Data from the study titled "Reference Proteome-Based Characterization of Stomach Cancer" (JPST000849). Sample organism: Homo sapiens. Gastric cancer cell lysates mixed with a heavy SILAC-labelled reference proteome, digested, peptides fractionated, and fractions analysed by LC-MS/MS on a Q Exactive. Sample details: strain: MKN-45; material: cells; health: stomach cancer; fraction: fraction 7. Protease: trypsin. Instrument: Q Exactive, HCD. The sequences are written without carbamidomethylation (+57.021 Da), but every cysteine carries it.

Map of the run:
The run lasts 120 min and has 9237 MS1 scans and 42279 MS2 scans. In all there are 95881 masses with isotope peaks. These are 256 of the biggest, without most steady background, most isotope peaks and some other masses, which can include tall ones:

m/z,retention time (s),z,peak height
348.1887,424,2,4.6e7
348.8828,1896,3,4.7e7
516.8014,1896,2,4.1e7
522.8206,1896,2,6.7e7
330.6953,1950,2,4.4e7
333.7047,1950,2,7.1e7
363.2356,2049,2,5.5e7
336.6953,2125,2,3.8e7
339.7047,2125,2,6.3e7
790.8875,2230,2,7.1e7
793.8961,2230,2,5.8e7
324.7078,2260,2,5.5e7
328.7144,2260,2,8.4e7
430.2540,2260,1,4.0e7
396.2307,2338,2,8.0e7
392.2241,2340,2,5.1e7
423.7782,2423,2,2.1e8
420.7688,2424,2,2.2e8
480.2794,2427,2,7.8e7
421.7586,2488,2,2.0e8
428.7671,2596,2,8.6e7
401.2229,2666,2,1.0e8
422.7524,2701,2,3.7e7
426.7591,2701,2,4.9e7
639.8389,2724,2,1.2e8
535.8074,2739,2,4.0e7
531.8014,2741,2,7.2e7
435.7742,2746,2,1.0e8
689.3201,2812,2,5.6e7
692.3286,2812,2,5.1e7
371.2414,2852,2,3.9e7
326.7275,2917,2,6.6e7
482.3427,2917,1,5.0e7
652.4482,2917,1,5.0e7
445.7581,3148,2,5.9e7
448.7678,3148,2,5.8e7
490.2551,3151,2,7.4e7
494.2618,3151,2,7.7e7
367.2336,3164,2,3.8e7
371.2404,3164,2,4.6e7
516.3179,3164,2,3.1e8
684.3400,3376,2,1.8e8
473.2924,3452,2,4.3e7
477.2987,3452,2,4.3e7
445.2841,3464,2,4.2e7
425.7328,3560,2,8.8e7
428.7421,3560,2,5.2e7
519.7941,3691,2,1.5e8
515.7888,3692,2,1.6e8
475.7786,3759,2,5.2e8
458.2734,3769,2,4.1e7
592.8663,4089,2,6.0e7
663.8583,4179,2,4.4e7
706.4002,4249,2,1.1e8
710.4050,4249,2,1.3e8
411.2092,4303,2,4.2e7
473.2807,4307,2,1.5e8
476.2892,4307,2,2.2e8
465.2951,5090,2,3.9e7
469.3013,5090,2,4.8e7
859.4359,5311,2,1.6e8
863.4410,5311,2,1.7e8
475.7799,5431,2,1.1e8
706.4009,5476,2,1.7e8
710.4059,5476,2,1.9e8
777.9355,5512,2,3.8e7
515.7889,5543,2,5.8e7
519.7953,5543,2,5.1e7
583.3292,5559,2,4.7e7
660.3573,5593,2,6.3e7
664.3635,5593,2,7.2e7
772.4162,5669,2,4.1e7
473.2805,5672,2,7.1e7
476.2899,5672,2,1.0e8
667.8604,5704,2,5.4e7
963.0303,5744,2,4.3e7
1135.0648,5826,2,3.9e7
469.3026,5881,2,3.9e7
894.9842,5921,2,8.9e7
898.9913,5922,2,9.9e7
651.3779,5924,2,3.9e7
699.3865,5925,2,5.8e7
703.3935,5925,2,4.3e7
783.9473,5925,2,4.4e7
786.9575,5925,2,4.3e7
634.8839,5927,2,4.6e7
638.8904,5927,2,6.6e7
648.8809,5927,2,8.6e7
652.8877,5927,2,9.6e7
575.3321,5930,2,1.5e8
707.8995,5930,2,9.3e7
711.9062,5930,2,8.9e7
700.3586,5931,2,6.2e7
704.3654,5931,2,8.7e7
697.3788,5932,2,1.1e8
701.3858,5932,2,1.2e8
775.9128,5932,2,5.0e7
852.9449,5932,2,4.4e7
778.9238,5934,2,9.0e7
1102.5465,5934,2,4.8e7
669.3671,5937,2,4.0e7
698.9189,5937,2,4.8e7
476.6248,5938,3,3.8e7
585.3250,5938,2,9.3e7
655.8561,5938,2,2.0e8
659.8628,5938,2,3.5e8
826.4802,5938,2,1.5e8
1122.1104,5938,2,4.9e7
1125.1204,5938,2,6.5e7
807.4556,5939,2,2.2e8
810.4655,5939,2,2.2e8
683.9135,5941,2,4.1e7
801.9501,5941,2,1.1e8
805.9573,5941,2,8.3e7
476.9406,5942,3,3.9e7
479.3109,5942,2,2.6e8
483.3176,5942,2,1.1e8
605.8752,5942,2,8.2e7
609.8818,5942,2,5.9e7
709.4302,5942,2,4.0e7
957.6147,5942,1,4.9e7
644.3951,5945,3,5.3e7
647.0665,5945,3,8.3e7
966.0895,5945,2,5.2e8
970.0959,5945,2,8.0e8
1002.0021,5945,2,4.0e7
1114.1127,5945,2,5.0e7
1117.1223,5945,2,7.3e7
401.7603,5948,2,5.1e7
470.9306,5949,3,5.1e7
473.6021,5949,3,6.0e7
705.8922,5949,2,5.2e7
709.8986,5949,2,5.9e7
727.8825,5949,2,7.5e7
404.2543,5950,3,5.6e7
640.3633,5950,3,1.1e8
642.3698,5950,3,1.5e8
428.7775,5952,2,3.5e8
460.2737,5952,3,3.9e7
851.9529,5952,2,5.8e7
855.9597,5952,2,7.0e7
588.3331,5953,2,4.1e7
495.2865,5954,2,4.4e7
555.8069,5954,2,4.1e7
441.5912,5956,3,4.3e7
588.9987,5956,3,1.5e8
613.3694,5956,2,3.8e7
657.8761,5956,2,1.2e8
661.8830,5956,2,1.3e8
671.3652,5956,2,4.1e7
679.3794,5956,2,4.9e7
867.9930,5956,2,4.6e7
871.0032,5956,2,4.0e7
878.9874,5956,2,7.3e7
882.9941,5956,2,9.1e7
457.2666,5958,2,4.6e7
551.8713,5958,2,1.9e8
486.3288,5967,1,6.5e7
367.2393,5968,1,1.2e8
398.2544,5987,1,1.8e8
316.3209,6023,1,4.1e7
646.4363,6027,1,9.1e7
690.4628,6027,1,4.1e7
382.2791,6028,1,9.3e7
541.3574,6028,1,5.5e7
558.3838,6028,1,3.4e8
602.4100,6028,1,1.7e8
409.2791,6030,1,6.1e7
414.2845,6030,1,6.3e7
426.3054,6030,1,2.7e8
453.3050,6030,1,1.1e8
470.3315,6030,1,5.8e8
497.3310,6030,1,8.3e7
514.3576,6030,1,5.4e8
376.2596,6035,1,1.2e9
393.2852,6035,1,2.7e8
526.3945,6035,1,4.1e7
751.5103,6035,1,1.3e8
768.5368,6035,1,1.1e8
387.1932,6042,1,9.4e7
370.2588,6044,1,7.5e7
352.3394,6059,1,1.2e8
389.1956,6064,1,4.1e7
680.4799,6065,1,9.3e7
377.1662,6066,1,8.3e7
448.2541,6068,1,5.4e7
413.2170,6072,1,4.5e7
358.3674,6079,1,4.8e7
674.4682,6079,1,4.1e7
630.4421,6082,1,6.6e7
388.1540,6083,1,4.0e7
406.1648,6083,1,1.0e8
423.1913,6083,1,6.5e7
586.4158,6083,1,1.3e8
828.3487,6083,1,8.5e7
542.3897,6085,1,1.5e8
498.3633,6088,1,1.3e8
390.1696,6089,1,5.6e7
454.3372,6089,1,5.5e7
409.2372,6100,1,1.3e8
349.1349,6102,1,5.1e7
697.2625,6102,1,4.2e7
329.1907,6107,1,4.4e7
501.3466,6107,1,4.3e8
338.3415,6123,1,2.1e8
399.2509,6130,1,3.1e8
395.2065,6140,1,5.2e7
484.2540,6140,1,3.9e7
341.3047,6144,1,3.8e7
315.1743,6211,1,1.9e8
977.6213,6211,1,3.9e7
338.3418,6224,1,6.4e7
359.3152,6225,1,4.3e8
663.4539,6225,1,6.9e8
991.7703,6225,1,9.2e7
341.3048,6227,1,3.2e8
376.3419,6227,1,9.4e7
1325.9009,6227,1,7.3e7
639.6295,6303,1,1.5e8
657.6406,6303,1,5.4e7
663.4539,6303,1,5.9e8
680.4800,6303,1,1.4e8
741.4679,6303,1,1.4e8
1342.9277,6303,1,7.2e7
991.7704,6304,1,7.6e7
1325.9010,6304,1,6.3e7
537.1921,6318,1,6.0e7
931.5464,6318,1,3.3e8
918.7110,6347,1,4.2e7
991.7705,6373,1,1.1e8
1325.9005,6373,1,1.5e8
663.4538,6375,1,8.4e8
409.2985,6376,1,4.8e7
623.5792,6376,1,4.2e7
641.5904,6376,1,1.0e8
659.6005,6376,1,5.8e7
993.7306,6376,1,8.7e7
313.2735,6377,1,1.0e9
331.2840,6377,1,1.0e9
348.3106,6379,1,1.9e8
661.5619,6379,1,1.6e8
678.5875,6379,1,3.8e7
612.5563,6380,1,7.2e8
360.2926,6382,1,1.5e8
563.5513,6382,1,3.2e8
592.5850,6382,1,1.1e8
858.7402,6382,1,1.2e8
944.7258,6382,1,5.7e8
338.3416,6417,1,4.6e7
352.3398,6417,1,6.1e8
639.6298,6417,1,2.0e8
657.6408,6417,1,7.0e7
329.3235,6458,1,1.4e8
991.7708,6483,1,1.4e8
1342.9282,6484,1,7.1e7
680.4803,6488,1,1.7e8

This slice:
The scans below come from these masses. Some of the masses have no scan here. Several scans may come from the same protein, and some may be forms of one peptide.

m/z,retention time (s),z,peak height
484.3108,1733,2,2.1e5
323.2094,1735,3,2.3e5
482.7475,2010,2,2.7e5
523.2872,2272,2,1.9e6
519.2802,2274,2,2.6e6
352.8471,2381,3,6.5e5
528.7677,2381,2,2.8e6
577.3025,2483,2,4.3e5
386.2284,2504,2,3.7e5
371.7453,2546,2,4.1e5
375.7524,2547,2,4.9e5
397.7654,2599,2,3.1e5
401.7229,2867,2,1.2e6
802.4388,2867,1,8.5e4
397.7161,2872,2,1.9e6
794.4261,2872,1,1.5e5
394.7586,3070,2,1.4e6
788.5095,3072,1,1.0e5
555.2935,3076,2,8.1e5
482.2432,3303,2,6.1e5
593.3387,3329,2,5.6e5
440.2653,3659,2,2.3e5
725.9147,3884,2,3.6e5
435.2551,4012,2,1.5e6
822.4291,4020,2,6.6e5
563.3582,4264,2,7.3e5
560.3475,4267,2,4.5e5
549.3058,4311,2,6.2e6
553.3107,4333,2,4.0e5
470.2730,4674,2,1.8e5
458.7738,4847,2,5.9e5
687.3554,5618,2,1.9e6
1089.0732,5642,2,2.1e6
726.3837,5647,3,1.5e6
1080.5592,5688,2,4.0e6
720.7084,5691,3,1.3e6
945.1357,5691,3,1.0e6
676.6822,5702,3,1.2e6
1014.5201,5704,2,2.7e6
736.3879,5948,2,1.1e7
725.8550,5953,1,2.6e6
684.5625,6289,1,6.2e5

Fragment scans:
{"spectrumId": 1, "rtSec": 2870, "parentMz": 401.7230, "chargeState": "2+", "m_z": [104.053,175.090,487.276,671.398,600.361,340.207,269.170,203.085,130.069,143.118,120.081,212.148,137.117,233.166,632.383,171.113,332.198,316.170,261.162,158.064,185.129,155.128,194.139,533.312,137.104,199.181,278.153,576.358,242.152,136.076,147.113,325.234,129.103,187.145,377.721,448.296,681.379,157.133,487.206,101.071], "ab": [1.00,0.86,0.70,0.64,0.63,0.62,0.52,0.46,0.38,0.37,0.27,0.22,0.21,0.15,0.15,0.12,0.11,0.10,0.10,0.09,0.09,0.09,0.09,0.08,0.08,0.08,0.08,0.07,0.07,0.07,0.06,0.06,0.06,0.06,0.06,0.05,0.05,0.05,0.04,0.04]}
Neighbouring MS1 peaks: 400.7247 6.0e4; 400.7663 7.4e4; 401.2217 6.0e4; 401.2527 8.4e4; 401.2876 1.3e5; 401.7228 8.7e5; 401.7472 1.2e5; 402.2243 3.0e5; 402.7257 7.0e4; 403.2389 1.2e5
Candidate peptides:
1. MALFAGGK(+8.01), probability 99%
Source protein: Transmembrane emp24 domain-containing protein 4 (TMED4, Q7Z7H5)
Peak identities: 155.128 = y1 | 212.148 = y2 | 269.170 = y3 | 340.207 = y4 | 487.276 = y5 | 600.361 = y6 | 671.398 = y7 | 203.085 = b2 | 316.170 = b3 | 137.117 = y1-H2O | 194.139 = y2-H2O | 175.090 = a2 | 157.133 = AL-CO internal | 185.129 = AL internal | 233.166 = LF-CO internal | 261.162 = LF internal | 332.198 = ALF internal | 104.053 = imm M | 120.081 = imm F

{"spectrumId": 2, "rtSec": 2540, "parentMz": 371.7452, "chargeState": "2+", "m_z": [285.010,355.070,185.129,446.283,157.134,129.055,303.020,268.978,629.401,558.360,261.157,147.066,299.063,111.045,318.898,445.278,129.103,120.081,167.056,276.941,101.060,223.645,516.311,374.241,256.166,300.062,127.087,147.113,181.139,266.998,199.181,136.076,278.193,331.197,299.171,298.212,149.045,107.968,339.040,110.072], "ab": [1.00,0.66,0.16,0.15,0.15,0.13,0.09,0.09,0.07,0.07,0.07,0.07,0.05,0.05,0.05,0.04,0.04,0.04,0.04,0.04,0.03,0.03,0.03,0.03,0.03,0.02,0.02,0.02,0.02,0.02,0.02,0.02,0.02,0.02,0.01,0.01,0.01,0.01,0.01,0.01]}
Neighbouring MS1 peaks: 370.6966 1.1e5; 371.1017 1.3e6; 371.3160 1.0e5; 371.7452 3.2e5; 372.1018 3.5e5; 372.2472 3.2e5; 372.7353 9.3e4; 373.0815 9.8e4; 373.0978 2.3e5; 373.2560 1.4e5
Candidate peptides:
1. LALALNK, probability 75%
2. IALALNK, probability 25%
Source protein: Stalled ribosome sensor GCN1 (GCN1, Q92616) (or a close relative)
Peak identities (best match): 147.113 = y1 | 261.157 = y2 | 374.241 = y3 | 445.278 = y4 | 558.360 = y5 | 629.401 = y6 | 185.129 = b2 | 298.212 = b3 | 129.103 = y1-H2O | 157.134 = a2

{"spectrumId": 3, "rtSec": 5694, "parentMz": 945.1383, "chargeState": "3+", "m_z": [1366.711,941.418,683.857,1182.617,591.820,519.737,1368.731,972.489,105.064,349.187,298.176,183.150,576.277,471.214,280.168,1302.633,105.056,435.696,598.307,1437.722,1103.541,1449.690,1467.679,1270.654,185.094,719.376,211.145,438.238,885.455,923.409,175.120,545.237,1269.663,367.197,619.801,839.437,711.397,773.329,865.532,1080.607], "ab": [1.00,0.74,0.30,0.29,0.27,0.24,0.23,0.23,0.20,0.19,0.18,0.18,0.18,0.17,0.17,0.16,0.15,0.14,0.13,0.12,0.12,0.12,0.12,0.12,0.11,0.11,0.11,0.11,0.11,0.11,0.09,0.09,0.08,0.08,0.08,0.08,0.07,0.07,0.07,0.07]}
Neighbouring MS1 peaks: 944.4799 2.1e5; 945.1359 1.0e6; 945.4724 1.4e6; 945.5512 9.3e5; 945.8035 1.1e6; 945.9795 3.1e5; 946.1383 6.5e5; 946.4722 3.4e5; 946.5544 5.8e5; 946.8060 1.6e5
Candidate peptides:
1. PGTM(+15.99)AAGGGGPAPLSSAAPSPLSSSLGTAGHR, probability 90%
Source protein: SH3 domain-containing kinase-binding protein 1 (SH3KBP1, Q96B97)
Peak identities: 175.120 = y1 | 598.307 = y6 | 711.397 = y7 | 885.455 = y9 | 972.489 = y10 | 1182.617 = y12 | 591.820 = y12(2+) | 1269.663 = y13 | 1366.711 = y14 | 683.857 = y14(2+) | 719.376 = y15(2+) | 545.237 = b6 | 773.329 = b10 | 941.418 = b12 | 1467.679 = b18 | 923.409 = b12-H2O | 1449.690 = b18-H2O | 183.150 = PL-CO internal | 185.094 = PS internal | 211.145 = PL internal | 280.168 = PLS-H2O internal | 298.176 = PLS internal

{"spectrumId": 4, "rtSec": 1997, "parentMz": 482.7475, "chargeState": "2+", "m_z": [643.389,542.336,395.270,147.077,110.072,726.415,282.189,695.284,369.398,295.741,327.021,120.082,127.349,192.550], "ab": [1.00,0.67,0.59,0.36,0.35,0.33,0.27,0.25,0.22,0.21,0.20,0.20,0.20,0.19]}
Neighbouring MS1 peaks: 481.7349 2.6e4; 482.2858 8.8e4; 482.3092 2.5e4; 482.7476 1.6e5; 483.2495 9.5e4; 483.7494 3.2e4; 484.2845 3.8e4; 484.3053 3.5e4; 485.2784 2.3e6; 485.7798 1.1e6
Candidate peptides:
1. SSM(+15.99)TFLTR(+6.02), probability 99%
Source protein: RNA-splicing ligase RtcB homolog (RTCB, Q9Y3I0)
Peak identities: 282.189 = y2 | 395.270 = y3 | 542.336 = y4 | 643.389 = y5 | 147.077 = a2 | 120.082 = imm F

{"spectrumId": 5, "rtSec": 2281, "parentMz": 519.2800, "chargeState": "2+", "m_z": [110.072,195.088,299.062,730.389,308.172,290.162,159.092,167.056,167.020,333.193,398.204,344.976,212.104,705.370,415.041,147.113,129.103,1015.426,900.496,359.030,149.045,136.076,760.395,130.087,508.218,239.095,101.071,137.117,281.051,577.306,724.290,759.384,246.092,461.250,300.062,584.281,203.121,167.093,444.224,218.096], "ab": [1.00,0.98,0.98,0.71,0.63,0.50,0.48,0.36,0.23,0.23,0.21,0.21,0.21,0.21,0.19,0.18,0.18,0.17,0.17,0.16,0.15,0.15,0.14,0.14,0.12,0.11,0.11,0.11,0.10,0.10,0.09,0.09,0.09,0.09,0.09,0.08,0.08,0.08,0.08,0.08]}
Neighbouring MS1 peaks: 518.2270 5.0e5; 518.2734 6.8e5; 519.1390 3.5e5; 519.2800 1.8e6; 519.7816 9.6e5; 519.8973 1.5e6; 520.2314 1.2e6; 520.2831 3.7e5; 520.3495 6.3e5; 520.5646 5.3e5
Candidate peptides:
1. HGIPTAQWK, probability 99%
Source protein: Trifunctional purine biosynthetic protein adenosine-3 (GART, P22102)
Peak identities: 147.113 = y1 | 333.193 = y2 | 461.250 = y3 | 730.389 = y6 | 900.496 = y8 | 195.088 = b2 | 308.172 = b3 | 577.306 = b6 | 705.370 = b7 | 129.103 = y1-H2O | 130.087 = y1-NH3 | 444.224 = y3-NH3 | 290.162 = b3-H2O | 167.093 = a2 | 398.204 = PTAQ internal | 584.281 = PTAQW internal | 101.071 = imm Q | 110.072 = imm H | 159.092 = imm W

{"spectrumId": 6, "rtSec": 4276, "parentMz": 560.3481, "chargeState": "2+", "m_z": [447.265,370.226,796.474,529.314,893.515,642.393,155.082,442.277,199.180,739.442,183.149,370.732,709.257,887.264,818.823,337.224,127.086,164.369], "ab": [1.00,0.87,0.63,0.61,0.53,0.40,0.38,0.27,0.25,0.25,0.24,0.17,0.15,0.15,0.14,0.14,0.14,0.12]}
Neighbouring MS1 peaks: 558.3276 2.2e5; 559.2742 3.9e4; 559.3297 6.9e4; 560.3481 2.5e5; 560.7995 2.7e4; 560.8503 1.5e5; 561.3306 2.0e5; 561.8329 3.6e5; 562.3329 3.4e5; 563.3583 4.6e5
Candidate peptides:
1. LIPGPLSPVAR, probability 99%
Source protein: Protein PRRC2A (PRRC2A, P48634)
Peak identities: 442.277 = y4 | 529.314 = y5 | 642.393 = y6 | 739.442 = y7 | 370.226 = y7(2+) | 796.474 = y8 | 893.515 = y9 | 447.265 = y9(2+) | 199.180 = a2 | 127.086 = PG-CO internal | 155.082 = PG internal

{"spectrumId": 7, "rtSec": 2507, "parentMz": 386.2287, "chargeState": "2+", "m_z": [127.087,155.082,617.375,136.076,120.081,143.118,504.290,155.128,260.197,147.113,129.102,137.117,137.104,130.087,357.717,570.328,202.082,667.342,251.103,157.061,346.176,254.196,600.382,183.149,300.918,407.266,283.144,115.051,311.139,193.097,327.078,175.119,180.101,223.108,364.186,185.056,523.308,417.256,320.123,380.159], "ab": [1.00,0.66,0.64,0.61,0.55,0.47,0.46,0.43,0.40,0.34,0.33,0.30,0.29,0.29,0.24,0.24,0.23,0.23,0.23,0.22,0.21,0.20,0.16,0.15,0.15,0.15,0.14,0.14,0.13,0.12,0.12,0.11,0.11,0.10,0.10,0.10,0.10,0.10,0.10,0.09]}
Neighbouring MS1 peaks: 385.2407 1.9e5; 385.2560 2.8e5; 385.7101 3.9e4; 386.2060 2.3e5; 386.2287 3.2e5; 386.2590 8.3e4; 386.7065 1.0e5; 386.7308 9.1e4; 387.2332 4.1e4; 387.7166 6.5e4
Candidate peptides:
1. GPLSYVK(+8.01), probability 99%
Source protein: Lathosterol oxidase (SC5D, O75845)
Peak identities: 155.128 = y1 | 254.196 = y2 | 417.256 = y3 | 504.290 = y4 | 617.375 = y5 | 357.717 = y6(2+) | 155.082 = b2 | 137.117 = y1-H2O | 127.087 = a2 | 223.108 = SY-CO internal | 251.103 = SY internal | 346.176 = LSY-H2O internal | 364.186 = LSY internal | 136.076 = imm Y

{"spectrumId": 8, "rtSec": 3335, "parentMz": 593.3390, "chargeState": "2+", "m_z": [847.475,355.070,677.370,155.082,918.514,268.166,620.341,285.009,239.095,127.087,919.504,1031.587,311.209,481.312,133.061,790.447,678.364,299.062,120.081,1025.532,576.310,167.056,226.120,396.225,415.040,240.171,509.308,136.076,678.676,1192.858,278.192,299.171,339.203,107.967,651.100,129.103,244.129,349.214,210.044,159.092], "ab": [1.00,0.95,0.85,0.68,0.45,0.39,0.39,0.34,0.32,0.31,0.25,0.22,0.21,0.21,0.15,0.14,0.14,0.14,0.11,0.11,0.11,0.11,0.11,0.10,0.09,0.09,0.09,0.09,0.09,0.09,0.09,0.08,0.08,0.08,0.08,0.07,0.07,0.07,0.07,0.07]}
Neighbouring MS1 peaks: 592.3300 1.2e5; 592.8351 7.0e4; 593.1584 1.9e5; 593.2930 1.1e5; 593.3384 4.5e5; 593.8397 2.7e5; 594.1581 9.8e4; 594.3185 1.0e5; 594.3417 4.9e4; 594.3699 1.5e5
Candidate peptides:
1. GPLAGLGPGSTPR(+6.02), probability 99%
Source protein: Nuclear pore complex protein Nup133 (NUP133, Q8WUM0)
Peak identities: 278.192 = y2 | 620.341 = y6 | 677.370 = y7 | 790.447 = y8 | 847.475 = y9 | 918.514 = y10 | 1031.587 = y11 | 155.082 = b2 | 268.166 = b3 | 339.203 = b4 | 396.225 = b5 | 509.308 = b6 | 127.087 = a2 | 240.171 = a3 | 311.209 = a4 | 481.312 = a6 | 299.171 = AGLG internal

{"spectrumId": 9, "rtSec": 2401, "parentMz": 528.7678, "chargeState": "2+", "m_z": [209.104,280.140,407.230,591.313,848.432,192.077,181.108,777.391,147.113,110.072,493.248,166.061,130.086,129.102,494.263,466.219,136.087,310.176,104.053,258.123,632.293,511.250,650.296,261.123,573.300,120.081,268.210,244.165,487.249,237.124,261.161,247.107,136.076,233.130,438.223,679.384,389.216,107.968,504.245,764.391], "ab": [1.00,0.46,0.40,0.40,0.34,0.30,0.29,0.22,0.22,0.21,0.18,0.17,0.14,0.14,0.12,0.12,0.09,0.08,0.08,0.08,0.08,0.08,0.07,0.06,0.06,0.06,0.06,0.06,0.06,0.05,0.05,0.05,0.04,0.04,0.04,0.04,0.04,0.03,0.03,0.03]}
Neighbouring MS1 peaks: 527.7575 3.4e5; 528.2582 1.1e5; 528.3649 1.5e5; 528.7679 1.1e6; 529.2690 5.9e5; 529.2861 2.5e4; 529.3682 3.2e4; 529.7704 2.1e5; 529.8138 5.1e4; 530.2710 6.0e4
Candidate peptides:
1. AHAWPSPYK, probability 99%
Source protein: Retinoic acid-induced protein 3 (GPRC5A, Q8NFJ5)
Peak identities: 147.113 = y1 | 310.176 = y2 | 407.230 = y3 | 494.263 = y4 | 591.313 = y5 | 777.391 = y6 | 848.432 = y7 | 493.248 = y8(2+) | 209.104 = b2 | 280.140 = b3 | 466.219 = b4 | 129.102 = y1-H2O | 130.086 = y1-NH3 | 389.216 = y3-H2O | 573.300 = y5-H2O | 632.293 = b6-H2O | 181.108 = a2 | 438.223 = a4 | 233.130 = PY-CO internal | 258.123 = AW internal | 261.123 = PY internal | 110.072 = imm H | 136.076 = imm Y

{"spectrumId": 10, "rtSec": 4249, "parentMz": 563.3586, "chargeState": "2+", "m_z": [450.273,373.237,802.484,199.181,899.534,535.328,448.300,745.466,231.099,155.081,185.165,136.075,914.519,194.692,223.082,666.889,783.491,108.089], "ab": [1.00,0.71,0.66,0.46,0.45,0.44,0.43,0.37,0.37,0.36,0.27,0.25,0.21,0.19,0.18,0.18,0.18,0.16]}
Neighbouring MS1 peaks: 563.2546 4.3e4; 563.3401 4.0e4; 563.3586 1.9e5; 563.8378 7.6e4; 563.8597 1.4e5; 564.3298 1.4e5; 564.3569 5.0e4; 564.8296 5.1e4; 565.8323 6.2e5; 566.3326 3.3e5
Compared with scan 6, this peptide measures about 6.02 Da heavier. Shifted by that mass, divided by the ion's charge: scan 6's y4 to 448.300, y5 to 535.328, y7 to 745.466, y7(2+) to 373.237, y8 to 802.484.
Candidate peptides:
1. LIPGPLSPVAR(+6.02), probability 99%
Source protein: Protein PRRC2A (PRRC2A, P48634)
Peak identities: 448.300 = y4 | 535.328 = y5 | 745.466 = y7 | 373.237 = y7(2+) | 802.484 = y8 | 899.534 = y9 | 450.273 = y9(2+) | 199.181 = a2 | 155.081 = PG internal

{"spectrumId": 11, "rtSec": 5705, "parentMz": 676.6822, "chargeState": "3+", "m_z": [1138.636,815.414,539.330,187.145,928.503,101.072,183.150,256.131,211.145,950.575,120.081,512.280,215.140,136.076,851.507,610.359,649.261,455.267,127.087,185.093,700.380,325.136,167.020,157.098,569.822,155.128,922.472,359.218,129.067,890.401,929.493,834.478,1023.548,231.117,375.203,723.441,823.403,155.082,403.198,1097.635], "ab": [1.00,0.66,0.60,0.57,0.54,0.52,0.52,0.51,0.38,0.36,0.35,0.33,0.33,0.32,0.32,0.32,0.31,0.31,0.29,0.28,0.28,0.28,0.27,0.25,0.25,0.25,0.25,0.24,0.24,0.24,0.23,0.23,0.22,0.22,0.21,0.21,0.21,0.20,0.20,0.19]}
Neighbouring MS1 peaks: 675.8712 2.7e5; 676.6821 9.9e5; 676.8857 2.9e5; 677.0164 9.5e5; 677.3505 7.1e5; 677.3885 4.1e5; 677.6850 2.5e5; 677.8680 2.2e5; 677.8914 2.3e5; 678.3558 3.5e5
Candidate peptides:
1. AGGSASAM(+15.99)LQPLLDNQVGFK(+8.01), probability 90%
Source protein: Proteasome subunit beta type-1 (PSMB1, P20618)
Peak identities: 155.128 = y1 | 359.218 = y3 | 700.380 = y6 | 815.414 = y7 | 928.503 = y8 | 1138.636 = y10 | 569.822 = y10(2+) | 129.067 = b2 | 649.261 = b8 | 890.401 = b10 | 101.072 = a2 | 120.081 = imm F

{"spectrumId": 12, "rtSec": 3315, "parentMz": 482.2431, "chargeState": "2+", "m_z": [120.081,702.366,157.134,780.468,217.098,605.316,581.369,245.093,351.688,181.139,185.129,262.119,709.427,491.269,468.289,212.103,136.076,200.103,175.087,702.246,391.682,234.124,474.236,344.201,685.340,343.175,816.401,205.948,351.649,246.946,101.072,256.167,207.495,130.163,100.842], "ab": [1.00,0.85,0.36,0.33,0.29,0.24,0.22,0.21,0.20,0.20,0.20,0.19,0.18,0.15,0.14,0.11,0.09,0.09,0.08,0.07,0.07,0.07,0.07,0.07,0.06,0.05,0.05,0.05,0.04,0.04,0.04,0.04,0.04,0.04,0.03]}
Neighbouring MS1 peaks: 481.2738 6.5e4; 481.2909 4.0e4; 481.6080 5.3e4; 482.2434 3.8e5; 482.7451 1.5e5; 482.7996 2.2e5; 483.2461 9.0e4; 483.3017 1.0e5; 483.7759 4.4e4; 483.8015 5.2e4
Candidate peptides:
1. FNPNFYR(+6.02), probability 99%
Source protein: Ubiquitin-conjugating enzyme E2 Z (UBE2Z, Q9H832)
Peak identities: 181.139 = y1 | 344.201 = y2 | 491.269 = y3 | 605.316 = y4 | 702.366 = y5 | 351.688 = y5(2+) | 816.401 = y6 | 262.119 = b2 | 474.236 = y3-NH3 | 685.340 = y5-NH3 | 343.175 = y5-NH3(2+) | 245.093 = b2-NH3 | 234.124 = a2 | 212.103 = NP internal | 120.081 = imm F | 136.076 = imm Y

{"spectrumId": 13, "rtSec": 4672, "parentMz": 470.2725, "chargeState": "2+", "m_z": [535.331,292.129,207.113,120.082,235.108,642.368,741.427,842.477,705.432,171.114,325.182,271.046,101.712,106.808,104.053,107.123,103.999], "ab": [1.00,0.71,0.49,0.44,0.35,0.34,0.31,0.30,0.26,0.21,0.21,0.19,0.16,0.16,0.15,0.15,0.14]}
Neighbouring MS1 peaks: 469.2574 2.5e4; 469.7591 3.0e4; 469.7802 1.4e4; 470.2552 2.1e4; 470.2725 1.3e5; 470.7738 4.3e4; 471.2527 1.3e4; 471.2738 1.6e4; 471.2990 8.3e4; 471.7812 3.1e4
Candidate peptides:
1. SFGLPSIGR(+6.02), probability 60%
Source protein: Propionyl-CoA carboxylase alpha chain, mitochondrial (PCCA, P05165), if the peptide is right
Peak identities: 535.331 = y5 | 705.432 = y7 | 235.108 = b2 | 292.129 = b3 | 207.113 = a2 | 171.114 = GL internal | 120.082 = imm F

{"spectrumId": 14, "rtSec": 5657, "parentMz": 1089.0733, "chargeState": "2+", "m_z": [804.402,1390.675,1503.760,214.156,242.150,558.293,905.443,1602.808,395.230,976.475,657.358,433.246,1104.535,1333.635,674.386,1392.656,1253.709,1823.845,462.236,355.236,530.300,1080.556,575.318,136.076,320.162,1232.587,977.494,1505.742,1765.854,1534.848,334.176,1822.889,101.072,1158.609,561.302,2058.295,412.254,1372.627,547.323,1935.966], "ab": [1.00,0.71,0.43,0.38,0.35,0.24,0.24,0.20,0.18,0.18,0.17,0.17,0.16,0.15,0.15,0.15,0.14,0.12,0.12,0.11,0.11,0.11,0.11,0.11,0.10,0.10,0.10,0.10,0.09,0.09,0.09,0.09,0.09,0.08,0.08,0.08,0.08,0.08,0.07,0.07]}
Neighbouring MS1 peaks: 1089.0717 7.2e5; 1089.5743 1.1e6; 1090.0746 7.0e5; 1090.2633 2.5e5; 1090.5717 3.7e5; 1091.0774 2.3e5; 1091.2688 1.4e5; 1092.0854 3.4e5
Candidate peptides:
1. QIIGYVIGTQQATPGPAYSGR, probability 99%
Source protein: Cell adhesion molecule CEACAM5 (CEACAM5, P06731)
Peak identities: 804.402 = y8 | 905.443 = y9 | 976.475 = y10 | 1104.535 = y11 | 1232.587 = y12 | 1333.635 = y13 | 1390.675 = y14 | 1503.760 = y15 | 1602.808 = y16 | 1765.854 = y17 | 1822.889 = y18 | 1935.966 = y19 | 242.150 = b2 | 355.236 = b3 | 412.254 = b4 | 575.318 = b5 | 674.386 = b6 | 395.230 = b4-NH3 | 558.293 = b5-NH3 | 657.358 = b6-NH3 | 101.072 = a1 | 214.156 = a2 | 547.323 = a5 | 1080.556 = p-NH3(2+) | 334.176 = IGY internal | 433.246 = IGYV internal | 136.076 = imm Y

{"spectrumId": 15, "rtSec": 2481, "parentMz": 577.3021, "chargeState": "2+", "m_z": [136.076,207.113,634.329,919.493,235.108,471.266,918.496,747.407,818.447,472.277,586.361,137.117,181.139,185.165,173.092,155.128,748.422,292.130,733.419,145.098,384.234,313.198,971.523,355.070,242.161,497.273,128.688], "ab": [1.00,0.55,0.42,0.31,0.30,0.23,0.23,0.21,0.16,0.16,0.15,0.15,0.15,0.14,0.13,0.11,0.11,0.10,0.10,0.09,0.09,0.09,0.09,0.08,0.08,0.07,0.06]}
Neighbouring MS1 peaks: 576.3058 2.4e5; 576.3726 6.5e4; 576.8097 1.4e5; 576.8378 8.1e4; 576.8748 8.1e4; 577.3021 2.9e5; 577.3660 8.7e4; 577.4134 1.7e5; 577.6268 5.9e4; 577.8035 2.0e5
Candidate peptides:
1. YATALYSAASK(+8.01), probability 99%
Source protein: ATP synthase peripheral stalk subunit OSCP, mitochondrial (ATP5PO, P48047)
Peak identities: 155.128 = y1 | 242.161 = y2 | 313.198 = y3 | 384.234 = y4 | 471.266 = y5 | 634.329 = y6 | 747.407 = y7 | 818.447 = y8 | 919.493 = y9 | 235.108 = b2 | 137.117 = y1-H2O | 207.113 = a2 | 145.098 = AT-CO internal | 173.092 = AT internal | 136.076 = imm Y

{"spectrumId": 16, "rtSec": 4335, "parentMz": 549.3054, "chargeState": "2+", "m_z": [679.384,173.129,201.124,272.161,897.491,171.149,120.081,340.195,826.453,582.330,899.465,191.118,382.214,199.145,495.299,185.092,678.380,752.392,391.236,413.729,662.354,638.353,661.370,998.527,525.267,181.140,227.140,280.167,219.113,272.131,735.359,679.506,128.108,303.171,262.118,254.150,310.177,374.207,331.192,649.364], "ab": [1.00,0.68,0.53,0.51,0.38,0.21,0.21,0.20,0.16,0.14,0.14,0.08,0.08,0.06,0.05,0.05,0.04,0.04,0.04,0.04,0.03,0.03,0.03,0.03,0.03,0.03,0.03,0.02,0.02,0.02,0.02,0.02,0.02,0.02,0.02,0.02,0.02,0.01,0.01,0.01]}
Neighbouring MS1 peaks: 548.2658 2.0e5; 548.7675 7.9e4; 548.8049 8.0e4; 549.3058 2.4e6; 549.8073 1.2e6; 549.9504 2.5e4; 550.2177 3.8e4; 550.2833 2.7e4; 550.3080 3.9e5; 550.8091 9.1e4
Candidate peptides:
1. VVFNLNTYK, probability 99%
Source protein: Integrin alpha-2 (ITGA2, P17301)
Peak identities: 310.177 = y2 | 525.267 = y4 | 638.353 = y5 | 752.392 = y6 | 899.465 = y7 | 998.527 = y8 | 199.145 = b2 | 735.359 = y6-NH3 | 171.149 = a2 | 120.081 = imm F

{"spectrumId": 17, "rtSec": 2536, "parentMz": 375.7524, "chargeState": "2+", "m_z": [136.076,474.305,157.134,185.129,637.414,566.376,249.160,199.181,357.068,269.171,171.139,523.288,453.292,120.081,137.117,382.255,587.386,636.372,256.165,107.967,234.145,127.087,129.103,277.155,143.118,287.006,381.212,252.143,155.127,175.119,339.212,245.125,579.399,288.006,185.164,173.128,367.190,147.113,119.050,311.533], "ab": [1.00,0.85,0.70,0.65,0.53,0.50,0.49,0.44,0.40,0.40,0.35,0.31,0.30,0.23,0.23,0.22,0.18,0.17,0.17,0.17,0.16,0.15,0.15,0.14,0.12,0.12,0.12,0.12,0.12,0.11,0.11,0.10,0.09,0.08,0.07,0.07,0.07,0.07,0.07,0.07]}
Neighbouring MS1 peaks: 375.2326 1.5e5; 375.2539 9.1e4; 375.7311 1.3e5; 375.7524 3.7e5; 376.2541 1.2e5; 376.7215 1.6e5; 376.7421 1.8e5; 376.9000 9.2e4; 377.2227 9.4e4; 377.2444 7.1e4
Candidate peptides:
1. LALALNK(+8.01), probability 65%
2. IALALNK(+8.01), probability 35%
Source protein: Stalled ribosome sensor GCN1 (GCN1, Q92616) (or a close relative)
Peak identities (best match): 155.127 = y1 | 269.171 = y2 | 382.255 = y3 | 453.292 = y4 | 566.376 = y5 | 637.414 = y6 | 185.129 = b2 | 137.117 = y1-H2O | 252.143 = y2-NH3 | 157.134 = a2 | 256.165 = ALA internal

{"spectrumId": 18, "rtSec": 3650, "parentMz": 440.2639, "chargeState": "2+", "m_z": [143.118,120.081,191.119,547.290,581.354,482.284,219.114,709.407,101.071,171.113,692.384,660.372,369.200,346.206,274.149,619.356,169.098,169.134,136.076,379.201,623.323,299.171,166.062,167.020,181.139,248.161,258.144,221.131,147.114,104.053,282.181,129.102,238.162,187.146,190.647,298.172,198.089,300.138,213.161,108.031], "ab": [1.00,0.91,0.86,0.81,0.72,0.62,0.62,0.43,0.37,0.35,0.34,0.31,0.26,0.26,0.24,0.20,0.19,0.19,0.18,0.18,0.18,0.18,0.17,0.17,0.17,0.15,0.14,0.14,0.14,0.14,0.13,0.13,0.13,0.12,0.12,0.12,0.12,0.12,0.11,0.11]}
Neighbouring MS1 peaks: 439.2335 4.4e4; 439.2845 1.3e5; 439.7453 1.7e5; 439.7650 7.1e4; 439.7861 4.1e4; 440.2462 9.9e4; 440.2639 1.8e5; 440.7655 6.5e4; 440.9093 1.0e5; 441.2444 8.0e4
Candidate peptides:
1. GLQVLMGR(+6.02), probability 99%
Source protein: Cytoplasmic FMR1-interacting protein 1 (CYFIP1, Q7L576) (or a close relative)
Peak identities: 181.139 = y1 | 238.162 = y2 | 369.200 = y3 | 482.284 = y4 | 581.354 = y5 | 709.407 = y6 | 171.113 = b2 | 299.171 = b3 | 221.131 = y2-NH3 | 692.384 = y6-NH3 | 143.118 = a2 | 101.071 = imm Q | 104.053 = imm M

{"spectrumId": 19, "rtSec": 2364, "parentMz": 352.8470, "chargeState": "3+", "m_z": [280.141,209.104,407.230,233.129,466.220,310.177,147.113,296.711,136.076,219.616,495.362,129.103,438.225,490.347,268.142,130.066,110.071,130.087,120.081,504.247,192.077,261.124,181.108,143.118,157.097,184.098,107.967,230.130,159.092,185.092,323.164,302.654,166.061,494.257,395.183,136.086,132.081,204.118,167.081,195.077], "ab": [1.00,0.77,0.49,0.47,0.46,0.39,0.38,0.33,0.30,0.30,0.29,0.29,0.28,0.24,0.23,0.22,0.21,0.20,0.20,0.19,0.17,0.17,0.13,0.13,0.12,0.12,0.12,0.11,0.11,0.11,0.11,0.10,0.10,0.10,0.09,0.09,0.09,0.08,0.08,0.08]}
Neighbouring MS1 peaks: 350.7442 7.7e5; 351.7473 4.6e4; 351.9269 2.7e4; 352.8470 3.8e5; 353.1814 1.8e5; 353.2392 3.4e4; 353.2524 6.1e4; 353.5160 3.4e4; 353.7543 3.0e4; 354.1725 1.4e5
Same neutral mass as scan 9, at another charge. Shared peaks include scan 9's b2, b3, b4, y1, y2, y3 and y4.
Candidate peptides:
1. AHAWPSPYK, probability 99%
Source protein: Retinoic acid-induced protein 3 (GPRC5A, Q8NFJ5)
Peak identities: 147.113 = y1 | 310.177 = y2 | 407.230 = y3 | 204.118 = y3(2+) | 494.257 = y4 | 209.104 = b2 | 280.141 = b3 | 466.220 = b4 | 129.103 = y1-H2O | 130.087 = y1-NH3 | 181.108 = a2 | 438.225 = a4 | 157.097 = PS-CO internal | 167.081 = PS-H2O internal | 185.092 = PS internal | 233.129 = PY-CO internal | 261.124 = PY internal | 395.183 = HAW internal | 110.071 = imm H | 136.076 = imm Y | 159.092 = imm W

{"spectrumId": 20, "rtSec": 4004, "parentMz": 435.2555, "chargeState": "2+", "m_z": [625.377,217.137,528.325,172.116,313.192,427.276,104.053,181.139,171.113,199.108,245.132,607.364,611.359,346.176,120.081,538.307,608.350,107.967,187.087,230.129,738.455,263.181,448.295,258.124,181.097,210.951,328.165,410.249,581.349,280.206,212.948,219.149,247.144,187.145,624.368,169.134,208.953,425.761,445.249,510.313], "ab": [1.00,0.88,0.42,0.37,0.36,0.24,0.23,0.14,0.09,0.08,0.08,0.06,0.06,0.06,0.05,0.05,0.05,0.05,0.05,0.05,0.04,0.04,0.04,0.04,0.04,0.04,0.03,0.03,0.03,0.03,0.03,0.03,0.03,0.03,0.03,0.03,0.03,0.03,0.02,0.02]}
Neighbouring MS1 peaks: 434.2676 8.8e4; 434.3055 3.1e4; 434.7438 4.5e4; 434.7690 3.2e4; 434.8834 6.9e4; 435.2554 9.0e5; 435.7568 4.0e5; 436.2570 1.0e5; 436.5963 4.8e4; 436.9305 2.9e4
Candidate peptides:
1. MLPTFVR(+6.02), probability 99%
Source protein: Hexokinase-1 (HK1, P19367) (or a close relative)
Peak identities: 181.139 = y1 | 280.206 = y2 | 427.276 = y3 | 528.325 = y4 | 625.377 = y5 | 313.192 = y5(2+) | 738.455 = y6 | 245.132 = b2 | 263.181 = y2-NH3 | 410.249 = y3-NH3 | 510.313 = y4-H2O | 607.364 = y5-H2O | 608.350 = y5-NH3 | 217.137 = a2 | 171.113 = PT-CO internal | 181.097 = PT-H2O internal | 199.108 = PT internal | 219.149 = FV-CO internal | 247.144 = FV internal | 328.165 = PTF-H2O internal | 346.176 = PTF internal | 104.053 = imm M | 120.081 = imm F

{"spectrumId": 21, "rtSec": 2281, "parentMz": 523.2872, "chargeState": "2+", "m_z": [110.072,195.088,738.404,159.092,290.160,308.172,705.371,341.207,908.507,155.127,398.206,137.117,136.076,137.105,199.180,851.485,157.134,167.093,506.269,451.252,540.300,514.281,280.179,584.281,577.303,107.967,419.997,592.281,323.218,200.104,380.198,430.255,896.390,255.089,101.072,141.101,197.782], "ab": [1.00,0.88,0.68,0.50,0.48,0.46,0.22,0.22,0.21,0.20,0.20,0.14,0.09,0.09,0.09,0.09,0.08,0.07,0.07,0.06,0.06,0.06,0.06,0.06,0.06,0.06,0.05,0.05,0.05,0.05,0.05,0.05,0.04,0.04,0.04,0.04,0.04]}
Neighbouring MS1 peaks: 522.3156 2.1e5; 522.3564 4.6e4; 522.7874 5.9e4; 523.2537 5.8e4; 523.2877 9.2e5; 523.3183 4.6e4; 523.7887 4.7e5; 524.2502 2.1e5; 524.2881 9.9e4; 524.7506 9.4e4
Compared with scan 5, the neutral mass is about 8.01 Da heavier. The peaks in common include that scan's b2, b3, b6 and b7. Shifted by that mass: that scan's y1 to 155.127, y2 to 341.207, y6 to 738.404, y8 to 908.507.
Candidate peptides:
1. HGIPTAQWK(+8.01), probability 99%
Source protein: Trifunctional purine biosynthetic protein adenosine-3 (GART, P22102)
Peak identities: 155.127 = y1 | 341.207 = y2 | 540.300 = y4 | 738.404 = y6 | 851.485 = y7 | 908.507 = y8 | 195.088 = b2 | 308.172 = b3 | 506.269 = b5 | 577.303 = b6 | 705.371 = b7 | 137.117 = y1-H2O | 451.252 = y3-H2O | 290.160 = b3-H2O | 167.093 = a2 | 280.179 = a3 | 514.281 = p-H2O(2+) | 200.104 = AQ internal | 398.206 = PTAQ internal | 584.281 = PTAQW internal | 101.072 = imm Q | 110.072 = imm H | 159.092 = imm W

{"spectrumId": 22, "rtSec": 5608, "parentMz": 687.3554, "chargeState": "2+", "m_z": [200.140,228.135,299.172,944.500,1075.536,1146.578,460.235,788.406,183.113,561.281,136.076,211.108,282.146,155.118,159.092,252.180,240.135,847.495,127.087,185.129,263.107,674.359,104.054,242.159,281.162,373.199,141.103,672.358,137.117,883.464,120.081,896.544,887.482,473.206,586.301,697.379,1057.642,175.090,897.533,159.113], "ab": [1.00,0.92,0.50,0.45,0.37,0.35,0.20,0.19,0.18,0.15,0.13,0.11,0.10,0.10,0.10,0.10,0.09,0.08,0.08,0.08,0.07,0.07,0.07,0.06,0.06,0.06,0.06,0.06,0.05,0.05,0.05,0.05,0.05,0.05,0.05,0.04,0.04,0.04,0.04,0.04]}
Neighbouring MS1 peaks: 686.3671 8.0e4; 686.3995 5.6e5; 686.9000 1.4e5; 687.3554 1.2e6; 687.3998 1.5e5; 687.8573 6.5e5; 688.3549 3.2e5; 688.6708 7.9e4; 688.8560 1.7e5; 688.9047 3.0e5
Candidate peptides:
1. NLAMGVNLTSMSK(+8.01), probability 99%
Source protein: Proliferating cell nuclear antigen (PCNA, P12004)
Peak identities: 242.159 = y2 | 373.199 = y3 | 460.235 = y4 | 561.281 = y5 | 674.359 = y6 | 788.406 = y7 | 887.482 = y8 | 944.500 = y9 | 1075.536 = y10 | 1146.578 = y11 | 228.135 = b2 | 299.172 = b3 | 586.301 = b6 | 137.117 = y1-H2O | 211.108 = b2-NH3 | 281.162 = b3-H2O | 282.146 = b3-NH3 | 200.140 = a2 | 185.129 = LA internal | 104.054 = imm M

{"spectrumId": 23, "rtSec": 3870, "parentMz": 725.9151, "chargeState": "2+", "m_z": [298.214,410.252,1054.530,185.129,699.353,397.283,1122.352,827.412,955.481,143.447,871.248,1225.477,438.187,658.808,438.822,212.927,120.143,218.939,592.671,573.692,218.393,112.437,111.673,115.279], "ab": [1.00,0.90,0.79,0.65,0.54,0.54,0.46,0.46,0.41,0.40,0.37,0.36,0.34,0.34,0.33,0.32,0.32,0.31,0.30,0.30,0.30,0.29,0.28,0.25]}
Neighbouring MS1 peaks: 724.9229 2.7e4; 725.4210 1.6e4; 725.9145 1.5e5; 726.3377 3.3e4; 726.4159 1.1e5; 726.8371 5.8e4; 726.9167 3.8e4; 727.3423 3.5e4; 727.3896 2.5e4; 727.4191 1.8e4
Candidate peptides:
1. ALIVVQQGMTPSAK(+8.01), probability 99%
Source protein: DNA-directed RNA polymerases I, II, and III subunit RPABC1 (POLR2E, P19388)
Peak identities: 410.252 = y4 | 699.353 = y7 | 827.412 = y8 | 955.481 = y9 | 1054.530 = y10 | 185.129 = b2 | 298.214 = b3 | 397.283 = b4

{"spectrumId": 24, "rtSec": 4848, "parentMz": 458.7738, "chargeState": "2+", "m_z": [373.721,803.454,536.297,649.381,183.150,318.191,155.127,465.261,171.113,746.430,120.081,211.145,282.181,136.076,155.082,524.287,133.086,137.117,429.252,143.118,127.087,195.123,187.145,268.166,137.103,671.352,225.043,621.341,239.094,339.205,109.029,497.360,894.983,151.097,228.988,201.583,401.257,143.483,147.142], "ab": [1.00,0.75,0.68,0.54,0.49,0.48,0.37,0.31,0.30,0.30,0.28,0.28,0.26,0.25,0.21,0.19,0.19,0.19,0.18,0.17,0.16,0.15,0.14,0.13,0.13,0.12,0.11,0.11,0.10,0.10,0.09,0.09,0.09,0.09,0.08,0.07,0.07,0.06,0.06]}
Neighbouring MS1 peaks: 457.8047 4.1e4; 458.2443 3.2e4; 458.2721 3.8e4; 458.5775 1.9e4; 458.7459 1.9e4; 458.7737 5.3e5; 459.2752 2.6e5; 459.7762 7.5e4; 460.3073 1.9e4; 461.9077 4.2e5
Candidate peptides:
1. LGPLAFYK(+8.01), probability 99%
Source protein: Mitochondrial dicarboxylate carrier (SLC25A10, Q9UBX3)
Peak identities: 155.127 = y1 | 318.191 = y2 | 465.261 = y3 | 536.297 = y4 | 649.381 = y5 | 746.430 = y6 | 373.721 = y6(2+) | 803.454 = y7 | 171.113 = b2 | 268.166 = b3 | 137.117 = y1-H2O | 143.118 = a2 | 127.087 = GP-CO internal | 155.082 = GP internal | 183.150 = PL-CO internal | 211.145 = PL internal | 282.181 = PLA internal | 339.205 = GPLA internal | 429.252 = PLAF internal | 120.081 = imm F | 136.076 = imm Y

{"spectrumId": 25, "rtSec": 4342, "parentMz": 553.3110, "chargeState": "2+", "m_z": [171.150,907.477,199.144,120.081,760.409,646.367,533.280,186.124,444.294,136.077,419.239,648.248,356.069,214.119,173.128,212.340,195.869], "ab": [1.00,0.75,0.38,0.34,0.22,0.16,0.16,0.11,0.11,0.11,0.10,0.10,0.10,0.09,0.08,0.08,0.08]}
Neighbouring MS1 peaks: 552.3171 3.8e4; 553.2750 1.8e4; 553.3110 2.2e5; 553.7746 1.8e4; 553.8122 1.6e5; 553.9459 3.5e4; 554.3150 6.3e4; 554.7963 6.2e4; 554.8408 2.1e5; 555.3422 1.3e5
Compared with scan 16, the neutral mass is about 8.01 Da heavier. Shared peaks include that scan's b2. Moved by the same mass: scan 16's y4 to 533.280, y5 to 646.367, y6 to 760.409, y7 to 907.477.
Candidate peptides:
1. VVFNLNTYK(+8.01), probability 99%
Source protein: Integrin alpha-2 (ITGA2, P17301)
Peak identities: 419.239 = y3 | 533.280 = y4 | 646.367 = y5 | 760.409 = y6 | 907.477 = y7 | 199.144 = b2 | 171.150 = a2 | 120.081 = imm F | 136.077 = imm Y

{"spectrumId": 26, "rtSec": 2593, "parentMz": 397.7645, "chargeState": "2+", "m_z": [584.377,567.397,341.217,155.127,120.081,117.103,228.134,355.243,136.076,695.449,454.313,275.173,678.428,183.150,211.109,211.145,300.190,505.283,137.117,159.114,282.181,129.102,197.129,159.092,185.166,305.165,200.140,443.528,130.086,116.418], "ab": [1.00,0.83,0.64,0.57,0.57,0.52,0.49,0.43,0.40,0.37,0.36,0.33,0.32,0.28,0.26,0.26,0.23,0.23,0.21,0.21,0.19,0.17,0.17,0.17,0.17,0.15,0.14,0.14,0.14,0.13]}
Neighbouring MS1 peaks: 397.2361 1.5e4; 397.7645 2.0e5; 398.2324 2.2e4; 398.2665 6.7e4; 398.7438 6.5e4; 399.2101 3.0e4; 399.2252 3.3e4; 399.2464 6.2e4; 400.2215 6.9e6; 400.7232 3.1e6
Candidate peptides:
1. VQIVSIK(+8.01), probability 99%
Source protein: Guanine nucleotide-binding protein subunit alpha-13 (GNA13, Q14344)
Peak identities: 155.127 = y1 | 355.243 = y3 | 454.313 = y4 | 567.397 = y5 | 695.449 = y6 | 228.134 = b2 | 341.217 = b3 | 137.117 = y1-H2O | 678.428 = y6-NH3 | 211.109 = b2-NH3 | 200.140 = a2 | 282.181 = IVS-H2O internal | 300.190 = IVS internal

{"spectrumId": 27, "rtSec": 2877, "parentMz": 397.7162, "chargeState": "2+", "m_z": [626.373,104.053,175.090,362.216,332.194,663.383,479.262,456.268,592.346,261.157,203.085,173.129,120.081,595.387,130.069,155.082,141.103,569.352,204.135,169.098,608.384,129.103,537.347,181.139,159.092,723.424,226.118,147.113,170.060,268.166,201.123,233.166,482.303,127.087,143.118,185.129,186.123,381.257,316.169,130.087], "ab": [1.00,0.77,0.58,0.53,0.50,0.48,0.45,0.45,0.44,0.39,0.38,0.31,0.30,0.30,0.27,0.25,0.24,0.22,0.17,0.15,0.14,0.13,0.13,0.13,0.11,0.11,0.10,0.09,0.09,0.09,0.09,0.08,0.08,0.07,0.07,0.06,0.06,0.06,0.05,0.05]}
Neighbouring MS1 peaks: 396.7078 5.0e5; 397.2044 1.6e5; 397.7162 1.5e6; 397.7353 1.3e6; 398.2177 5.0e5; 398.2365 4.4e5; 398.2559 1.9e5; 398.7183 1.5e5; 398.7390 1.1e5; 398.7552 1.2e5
Relative to scan 1, the neutral mass is about 8.01 Da lighter. The peaks in common include scan 1's b2 and b3. Shifted by that mass: that scan's y1 to 147.113, y2 to 204.135, y3 to 261.157, y4 to 332.194, y5 to 479.262.
Candidate peptides:
1. MALFAGGK, probability 99%
Source protein: Transmembrane emp24 domain-containing protein 4 (TMED4, Q7Z7H5)
Peak identities: 147.113 = y1 | 204.135 = y2 | 261.157 = y3 | 332.194 = y4 | 479.262 = y5 | 592.346 = y6 | 663.383 = y7 | 203.085 = b2 | 316.169 = b3 | 129.103 = y1-H2O | 130.087 = y1-NH3 | 186.123 = y2-H2O | 175.090 = a2 | 185.129 = AL internal | 104.053 = imm M | 120.081 = imm F

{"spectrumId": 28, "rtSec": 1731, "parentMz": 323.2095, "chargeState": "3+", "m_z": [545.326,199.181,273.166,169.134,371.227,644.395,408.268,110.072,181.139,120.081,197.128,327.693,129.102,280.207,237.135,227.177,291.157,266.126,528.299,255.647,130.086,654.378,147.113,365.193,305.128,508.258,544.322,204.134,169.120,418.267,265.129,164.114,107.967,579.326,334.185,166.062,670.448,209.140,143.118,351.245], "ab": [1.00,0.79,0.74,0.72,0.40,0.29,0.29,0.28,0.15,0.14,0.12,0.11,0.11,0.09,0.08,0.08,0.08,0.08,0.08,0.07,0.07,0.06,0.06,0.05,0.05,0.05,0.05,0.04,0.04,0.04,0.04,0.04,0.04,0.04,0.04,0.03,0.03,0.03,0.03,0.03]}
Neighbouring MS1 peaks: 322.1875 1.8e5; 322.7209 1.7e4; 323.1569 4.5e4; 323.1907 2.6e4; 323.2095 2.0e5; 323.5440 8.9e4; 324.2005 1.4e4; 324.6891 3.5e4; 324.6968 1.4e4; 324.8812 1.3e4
Candidate peptides:
1. LIPVHQVR(+6.02), probability 99%
Source protein: U3 small nucleolar RNA-associated protein 18 homolog (UTP18, Q9Y5J1)
Peak identities: 181.139 = y1 | 280.207 = y2 | 408.268 = y3 | 545.326 = y4 | 273.166 = y4(2+) | 644.395 = y5 | 371.227 = y6(2+) | 227.177 = b2 | 164.114 = y1-NH3 | 528.299 = y4-NH3 | 199.181 = a2 | 169.134 = PV-CO internal | 197.128 = PV internal | 209.140 = VH-CO internal | 237.135 = VH internal | 266.126 = HQ internal | 334.185 = PVH internal | 365.193 = VHQ internal | 110.072 = imm H

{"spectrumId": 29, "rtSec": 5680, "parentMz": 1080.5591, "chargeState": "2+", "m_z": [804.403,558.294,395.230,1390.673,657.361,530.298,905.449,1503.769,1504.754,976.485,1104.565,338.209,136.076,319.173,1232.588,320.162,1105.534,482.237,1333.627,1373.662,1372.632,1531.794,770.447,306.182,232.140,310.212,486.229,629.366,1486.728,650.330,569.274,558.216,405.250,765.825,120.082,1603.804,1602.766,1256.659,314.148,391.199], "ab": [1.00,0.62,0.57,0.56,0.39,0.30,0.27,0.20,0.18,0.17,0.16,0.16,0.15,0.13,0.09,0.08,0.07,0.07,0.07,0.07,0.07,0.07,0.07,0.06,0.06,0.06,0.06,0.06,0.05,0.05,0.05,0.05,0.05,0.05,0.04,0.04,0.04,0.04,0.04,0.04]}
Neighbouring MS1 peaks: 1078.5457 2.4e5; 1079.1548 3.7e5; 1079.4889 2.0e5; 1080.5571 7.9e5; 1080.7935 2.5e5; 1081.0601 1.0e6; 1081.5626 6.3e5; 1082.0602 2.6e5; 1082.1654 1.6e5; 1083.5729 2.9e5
Relative to scan 14, the neutral mass is about 17.03 Da lighter. Recurring here: scan 14's y8, y9, y10, y14 and y15. Moved by the same mass: scan 14's b3 to 338.209, b4 to 395.230, b5 to 558.294, b6 to 657.361.
Candidate peptides:
1. (-17.03)-QIIGYVIGTQQATPGPAYSGR, probability 99%
Source protein: Cell adhesion molecule CEACAM5 (CEACAM5, P06731)
Peak identities: 232.140 = y2 | 319.173 = y3 | 482.237 = y4 | 650.330 = y6 | 804.403 = y8 | 905.449 = y9 | 976.485 = y10 | 1390.673 = y14 | 1503.769 = y15 | 338.209 = b3 | 395.230 = b4 | 558.294 = b5 | 657.361 = b6 | 770.447 = b7 | 1373.662 = y14-NH3 | 1486.728 = y15-NH3 | 310.212 = a3 | 530.298 = a5 | 629.366 = a6 | 320.162 = GYV internal | 136.076 = imm Y

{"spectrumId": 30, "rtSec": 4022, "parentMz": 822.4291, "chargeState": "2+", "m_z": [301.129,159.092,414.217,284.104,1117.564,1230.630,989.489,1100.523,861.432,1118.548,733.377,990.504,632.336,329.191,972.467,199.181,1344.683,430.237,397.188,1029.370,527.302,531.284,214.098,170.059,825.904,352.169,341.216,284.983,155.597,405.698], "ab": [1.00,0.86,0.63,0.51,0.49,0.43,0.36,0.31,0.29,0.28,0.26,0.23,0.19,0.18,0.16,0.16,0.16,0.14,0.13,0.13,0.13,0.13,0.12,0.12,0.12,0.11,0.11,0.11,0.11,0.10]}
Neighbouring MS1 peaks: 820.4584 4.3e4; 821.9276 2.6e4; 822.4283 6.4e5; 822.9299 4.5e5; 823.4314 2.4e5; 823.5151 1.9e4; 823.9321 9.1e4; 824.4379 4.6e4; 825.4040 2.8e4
Candidate peptides:
1. WNLLQQQTTTTSSK(+8.01), probability 99%
Source protein: Keratin, type II cytoskeletal 4 (KRT4, P19013) (or a close relative), a common contaminant
Peak identities: 329.191 = y3 | 430.237 = y4 | 531.284 = y5 | 632.336 = y6 | 733.377 = y7 | 861.432 = y8 | 989.489 = y9 | 1117.564 = y10 | 1230.630 = y11 | 301.129 = b2 | 414.217 = b3 | 527.302 = b4 | 972.467 = y9-NH3 | 1100.523 = y10-NH3 | 284.104 = b2-NH3 | 397.188 = b3-NH3 | 341.216 = NLL internal | 159.092 = imm W

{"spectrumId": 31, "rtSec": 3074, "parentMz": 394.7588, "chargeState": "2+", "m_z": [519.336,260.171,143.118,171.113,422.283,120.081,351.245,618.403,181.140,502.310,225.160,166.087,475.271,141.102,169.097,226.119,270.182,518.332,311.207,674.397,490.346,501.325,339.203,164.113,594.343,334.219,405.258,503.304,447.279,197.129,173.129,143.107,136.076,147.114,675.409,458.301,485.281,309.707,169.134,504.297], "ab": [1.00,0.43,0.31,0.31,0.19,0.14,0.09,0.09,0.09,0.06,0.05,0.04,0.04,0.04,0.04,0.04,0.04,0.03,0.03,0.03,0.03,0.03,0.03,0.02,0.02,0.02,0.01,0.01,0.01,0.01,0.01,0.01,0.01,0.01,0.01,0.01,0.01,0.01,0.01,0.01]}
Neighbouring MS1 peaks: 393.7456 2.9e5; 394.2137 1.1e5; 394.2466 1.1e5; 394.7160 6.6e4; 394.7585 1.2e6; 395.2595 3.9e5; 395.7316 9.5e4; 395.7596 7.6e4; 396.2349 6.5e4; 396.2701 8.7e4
Candidate peptides:
1. GLVPAGIR(+6.02), probability 99%
Source protein: Mitochondrial dicarboxylate carrier (SLC25A10, Q9UBX3)
Peak identities: 181.140 = y1 | 351.245 = y3 | 422.283 = y4 | 519.336 = y5 | 260.171 = y5(2+) | 618.403 = y6 | 309.707 = y6(2+) | 171.113 = b2 | 270.182 = b3 | 164.113 = y1-NH3 | 334.219 = y3-NH3 | 405.258 = y4-NH3 | 502.310 = y5-NH3 | 143.118 = a2 | 141.102 = PA-CO internal | 169.097 = PA internal | 169.134 = VP-CO internal | 197.129 = VP internal | 226.119 = PAG internal | 339.203 = PAGI internal

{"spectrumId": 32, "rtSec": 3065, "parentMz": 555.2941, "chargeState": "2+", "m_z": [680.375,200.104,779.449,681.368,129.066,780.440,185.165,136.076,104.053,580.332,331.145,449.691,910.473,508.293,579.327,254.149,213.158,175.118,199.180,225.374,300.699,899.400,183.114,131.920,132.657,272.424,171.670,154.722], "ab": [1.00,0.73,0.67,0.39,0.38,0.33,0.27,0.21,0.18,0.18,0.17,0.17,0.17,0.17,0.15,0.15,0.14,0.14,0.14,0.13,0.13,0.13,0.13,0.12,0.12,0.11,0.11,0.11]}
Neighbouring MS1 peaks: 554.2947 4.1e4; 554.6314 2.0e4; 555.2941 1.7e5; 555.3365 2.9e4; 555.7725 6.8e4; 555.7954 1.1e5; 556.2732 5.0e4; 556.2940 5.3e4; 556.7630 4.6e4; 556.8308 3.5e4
Candidate peptides:
1. GAAMVTAVAYR, probability 99%
Source protein: Hexokinase-1 (HK1, P19367) (or a close relative)
Peak identities: 175.118 = y1 | 508.293 = y4 | 579.327 = y5 | 680.375 = y6 | 779.449 = y7 | 910.473 = y8 | 129.066 = b2 | 200.104 = b3 | 331.145 = b4 | 104.053 = imm M | 136.076 = imm Y

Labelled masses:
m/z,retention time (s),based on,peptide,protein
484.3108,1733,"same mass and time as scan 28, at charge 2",LIPVHQVR(+6.02),UTP18
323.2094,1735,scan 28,LIPVHQVR(+6.02),UTP18
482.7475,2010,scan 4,SSM(+15.99)TFLTR(+6.02),RTCB
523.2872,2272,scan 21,HGIPTAQWK(+8.01),GART
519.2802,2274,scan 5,HGIPTAQWK,GART
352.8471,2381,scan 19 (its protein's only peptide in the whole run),AHAWPSPYK,GPRC5A (rests on one peptide)
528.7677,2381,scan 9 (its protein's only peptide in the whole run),AHAWPSPYK,GPRC5A (rests on one peptide)
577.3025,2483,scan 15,YATALYSAASK(+8.01),ATP5PO
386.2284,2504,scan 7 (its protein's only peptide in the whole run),GPLSYVK(+8.01),SC5D (rests on one peptide)
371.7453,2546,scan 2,LALALNK (I or L uncertain),GCN1 (or a close relative)
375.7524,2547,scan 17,LALALNK(+8.01) (I or L uncertain),GCN1 (or a close relative)
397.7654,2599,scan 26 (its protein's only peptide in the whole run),VQIVSIK(+8.01),GNA13 (rests on one peptide)
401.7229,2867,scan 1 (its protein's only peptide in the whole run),MALFAGGK(+8.01),TMED4 (rests on one peptide)
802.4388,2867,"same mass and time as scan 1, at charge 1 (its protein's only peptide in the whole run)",MALFAGGK(+8.01),TMED4 (rests on one peptide)
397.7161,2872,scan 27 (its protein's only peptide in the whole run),MALFAGGK,TMED4 (rests on one peptide)
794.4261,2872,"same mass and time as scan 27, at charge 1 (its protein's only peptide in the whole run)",MALFAGGK,TMED4 (rests on one peptide)
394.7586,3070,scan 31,GLVPAGIR(+6.02),SLC25A10
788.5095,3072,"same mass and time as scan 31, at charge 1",GLVPAGIR(+6.02),SLC25A10
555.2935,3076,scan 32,GAAMVTAVAYR,HK1 (or a close relative)
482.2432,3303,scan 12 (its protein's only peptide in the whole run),FNPNFYR(+6.02),UBE2Z (rests on one peptide)
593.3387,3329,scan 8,GPLAGLGPGSTPR(+6.02),NUP133
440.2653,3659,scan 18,GLQVLMGR(+6.02),CYFIP1 (or a close relative)
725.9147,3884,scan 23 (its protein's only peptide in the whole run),ALIVVQQGMTPSAK(+8.01),POLR2E (rests on one peptide)
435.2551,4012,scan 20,MLPTFVR(+6.02),HK1 (or a close relative)
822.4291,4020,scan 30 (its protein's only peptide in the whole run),WNLLQQQTTTTSSK(+8.01),"KRT4 (or a close relative), a contaminant (rests on one peptide)"
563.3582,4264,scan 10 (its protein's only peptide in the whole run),LIPGPLSPVAR(+6.02),PRRC2A (rests on one peptide)
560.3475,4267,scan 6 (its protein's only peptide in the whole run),LIPGPLSPVAR,PRRC2A (rests on one peptide)
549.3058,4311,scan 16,VVFNLNTYK,ITGA2
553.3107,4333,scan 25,VVFNLNTYK(+8.01),ITGA2
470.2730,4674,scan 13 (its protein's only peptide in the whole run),SFGLPSIGR(+6.02) (uncertain),"PCCA, if the peptide is right (rests on one peptide)"
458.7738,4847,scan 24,LGPLAFYK(+8.01),SLC25A10
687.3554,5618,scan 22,NLAMGVNLTSMSK(+8.01),PCNA
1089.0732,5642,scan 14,QIIGYVIGTQQATPGPAYSGR,CEACAM5
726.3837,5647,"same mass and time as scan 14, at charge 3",QIIGYVIGTQQATPGPAYSGR,CEACAM5
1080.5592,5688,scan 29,(-17.03)-QIIGYVIGTQQATPGPAYSGR,CEACAM5
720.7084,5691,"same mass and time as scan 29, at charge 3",(-17.03)-QIIGYVIGTQQATPGPAYSGR,CEACAM5
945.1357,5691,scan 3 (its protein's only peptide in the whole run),PGTM(+15.99)AAGGGGPAPLSSAAPSPLSSSLGTAGHR,SH3KBP1 (rests on one peptide)
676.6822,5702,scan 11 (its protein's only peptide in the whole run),AGGSASAM(+15.99)LQPLLDNQVGFK(+8.01),PSMB1 (rests on one peptide)
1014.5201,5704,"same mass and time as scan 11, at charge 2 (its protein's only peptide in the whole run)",AGGSASAM(+15.99)LQPLLDNQVGFK(+8.01),PSMB1 (rests on one peptide)
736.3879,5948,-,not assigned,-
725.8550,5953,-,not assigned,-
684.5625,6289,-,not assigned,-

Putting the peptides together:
- Scans 20 and 32: 2 peptides of Hexokinase-1 (HK1, P19367). These scans cover residues 63-69 and 452-462 of its 917 residues. Each could also come from a close relative.
- Scans 24 and 31: 2 peptides of Mitochondrial dicarboxylate carrier (SLC25A10, Q9UBX3). These scans cover residues 247-262 of its 287 residues.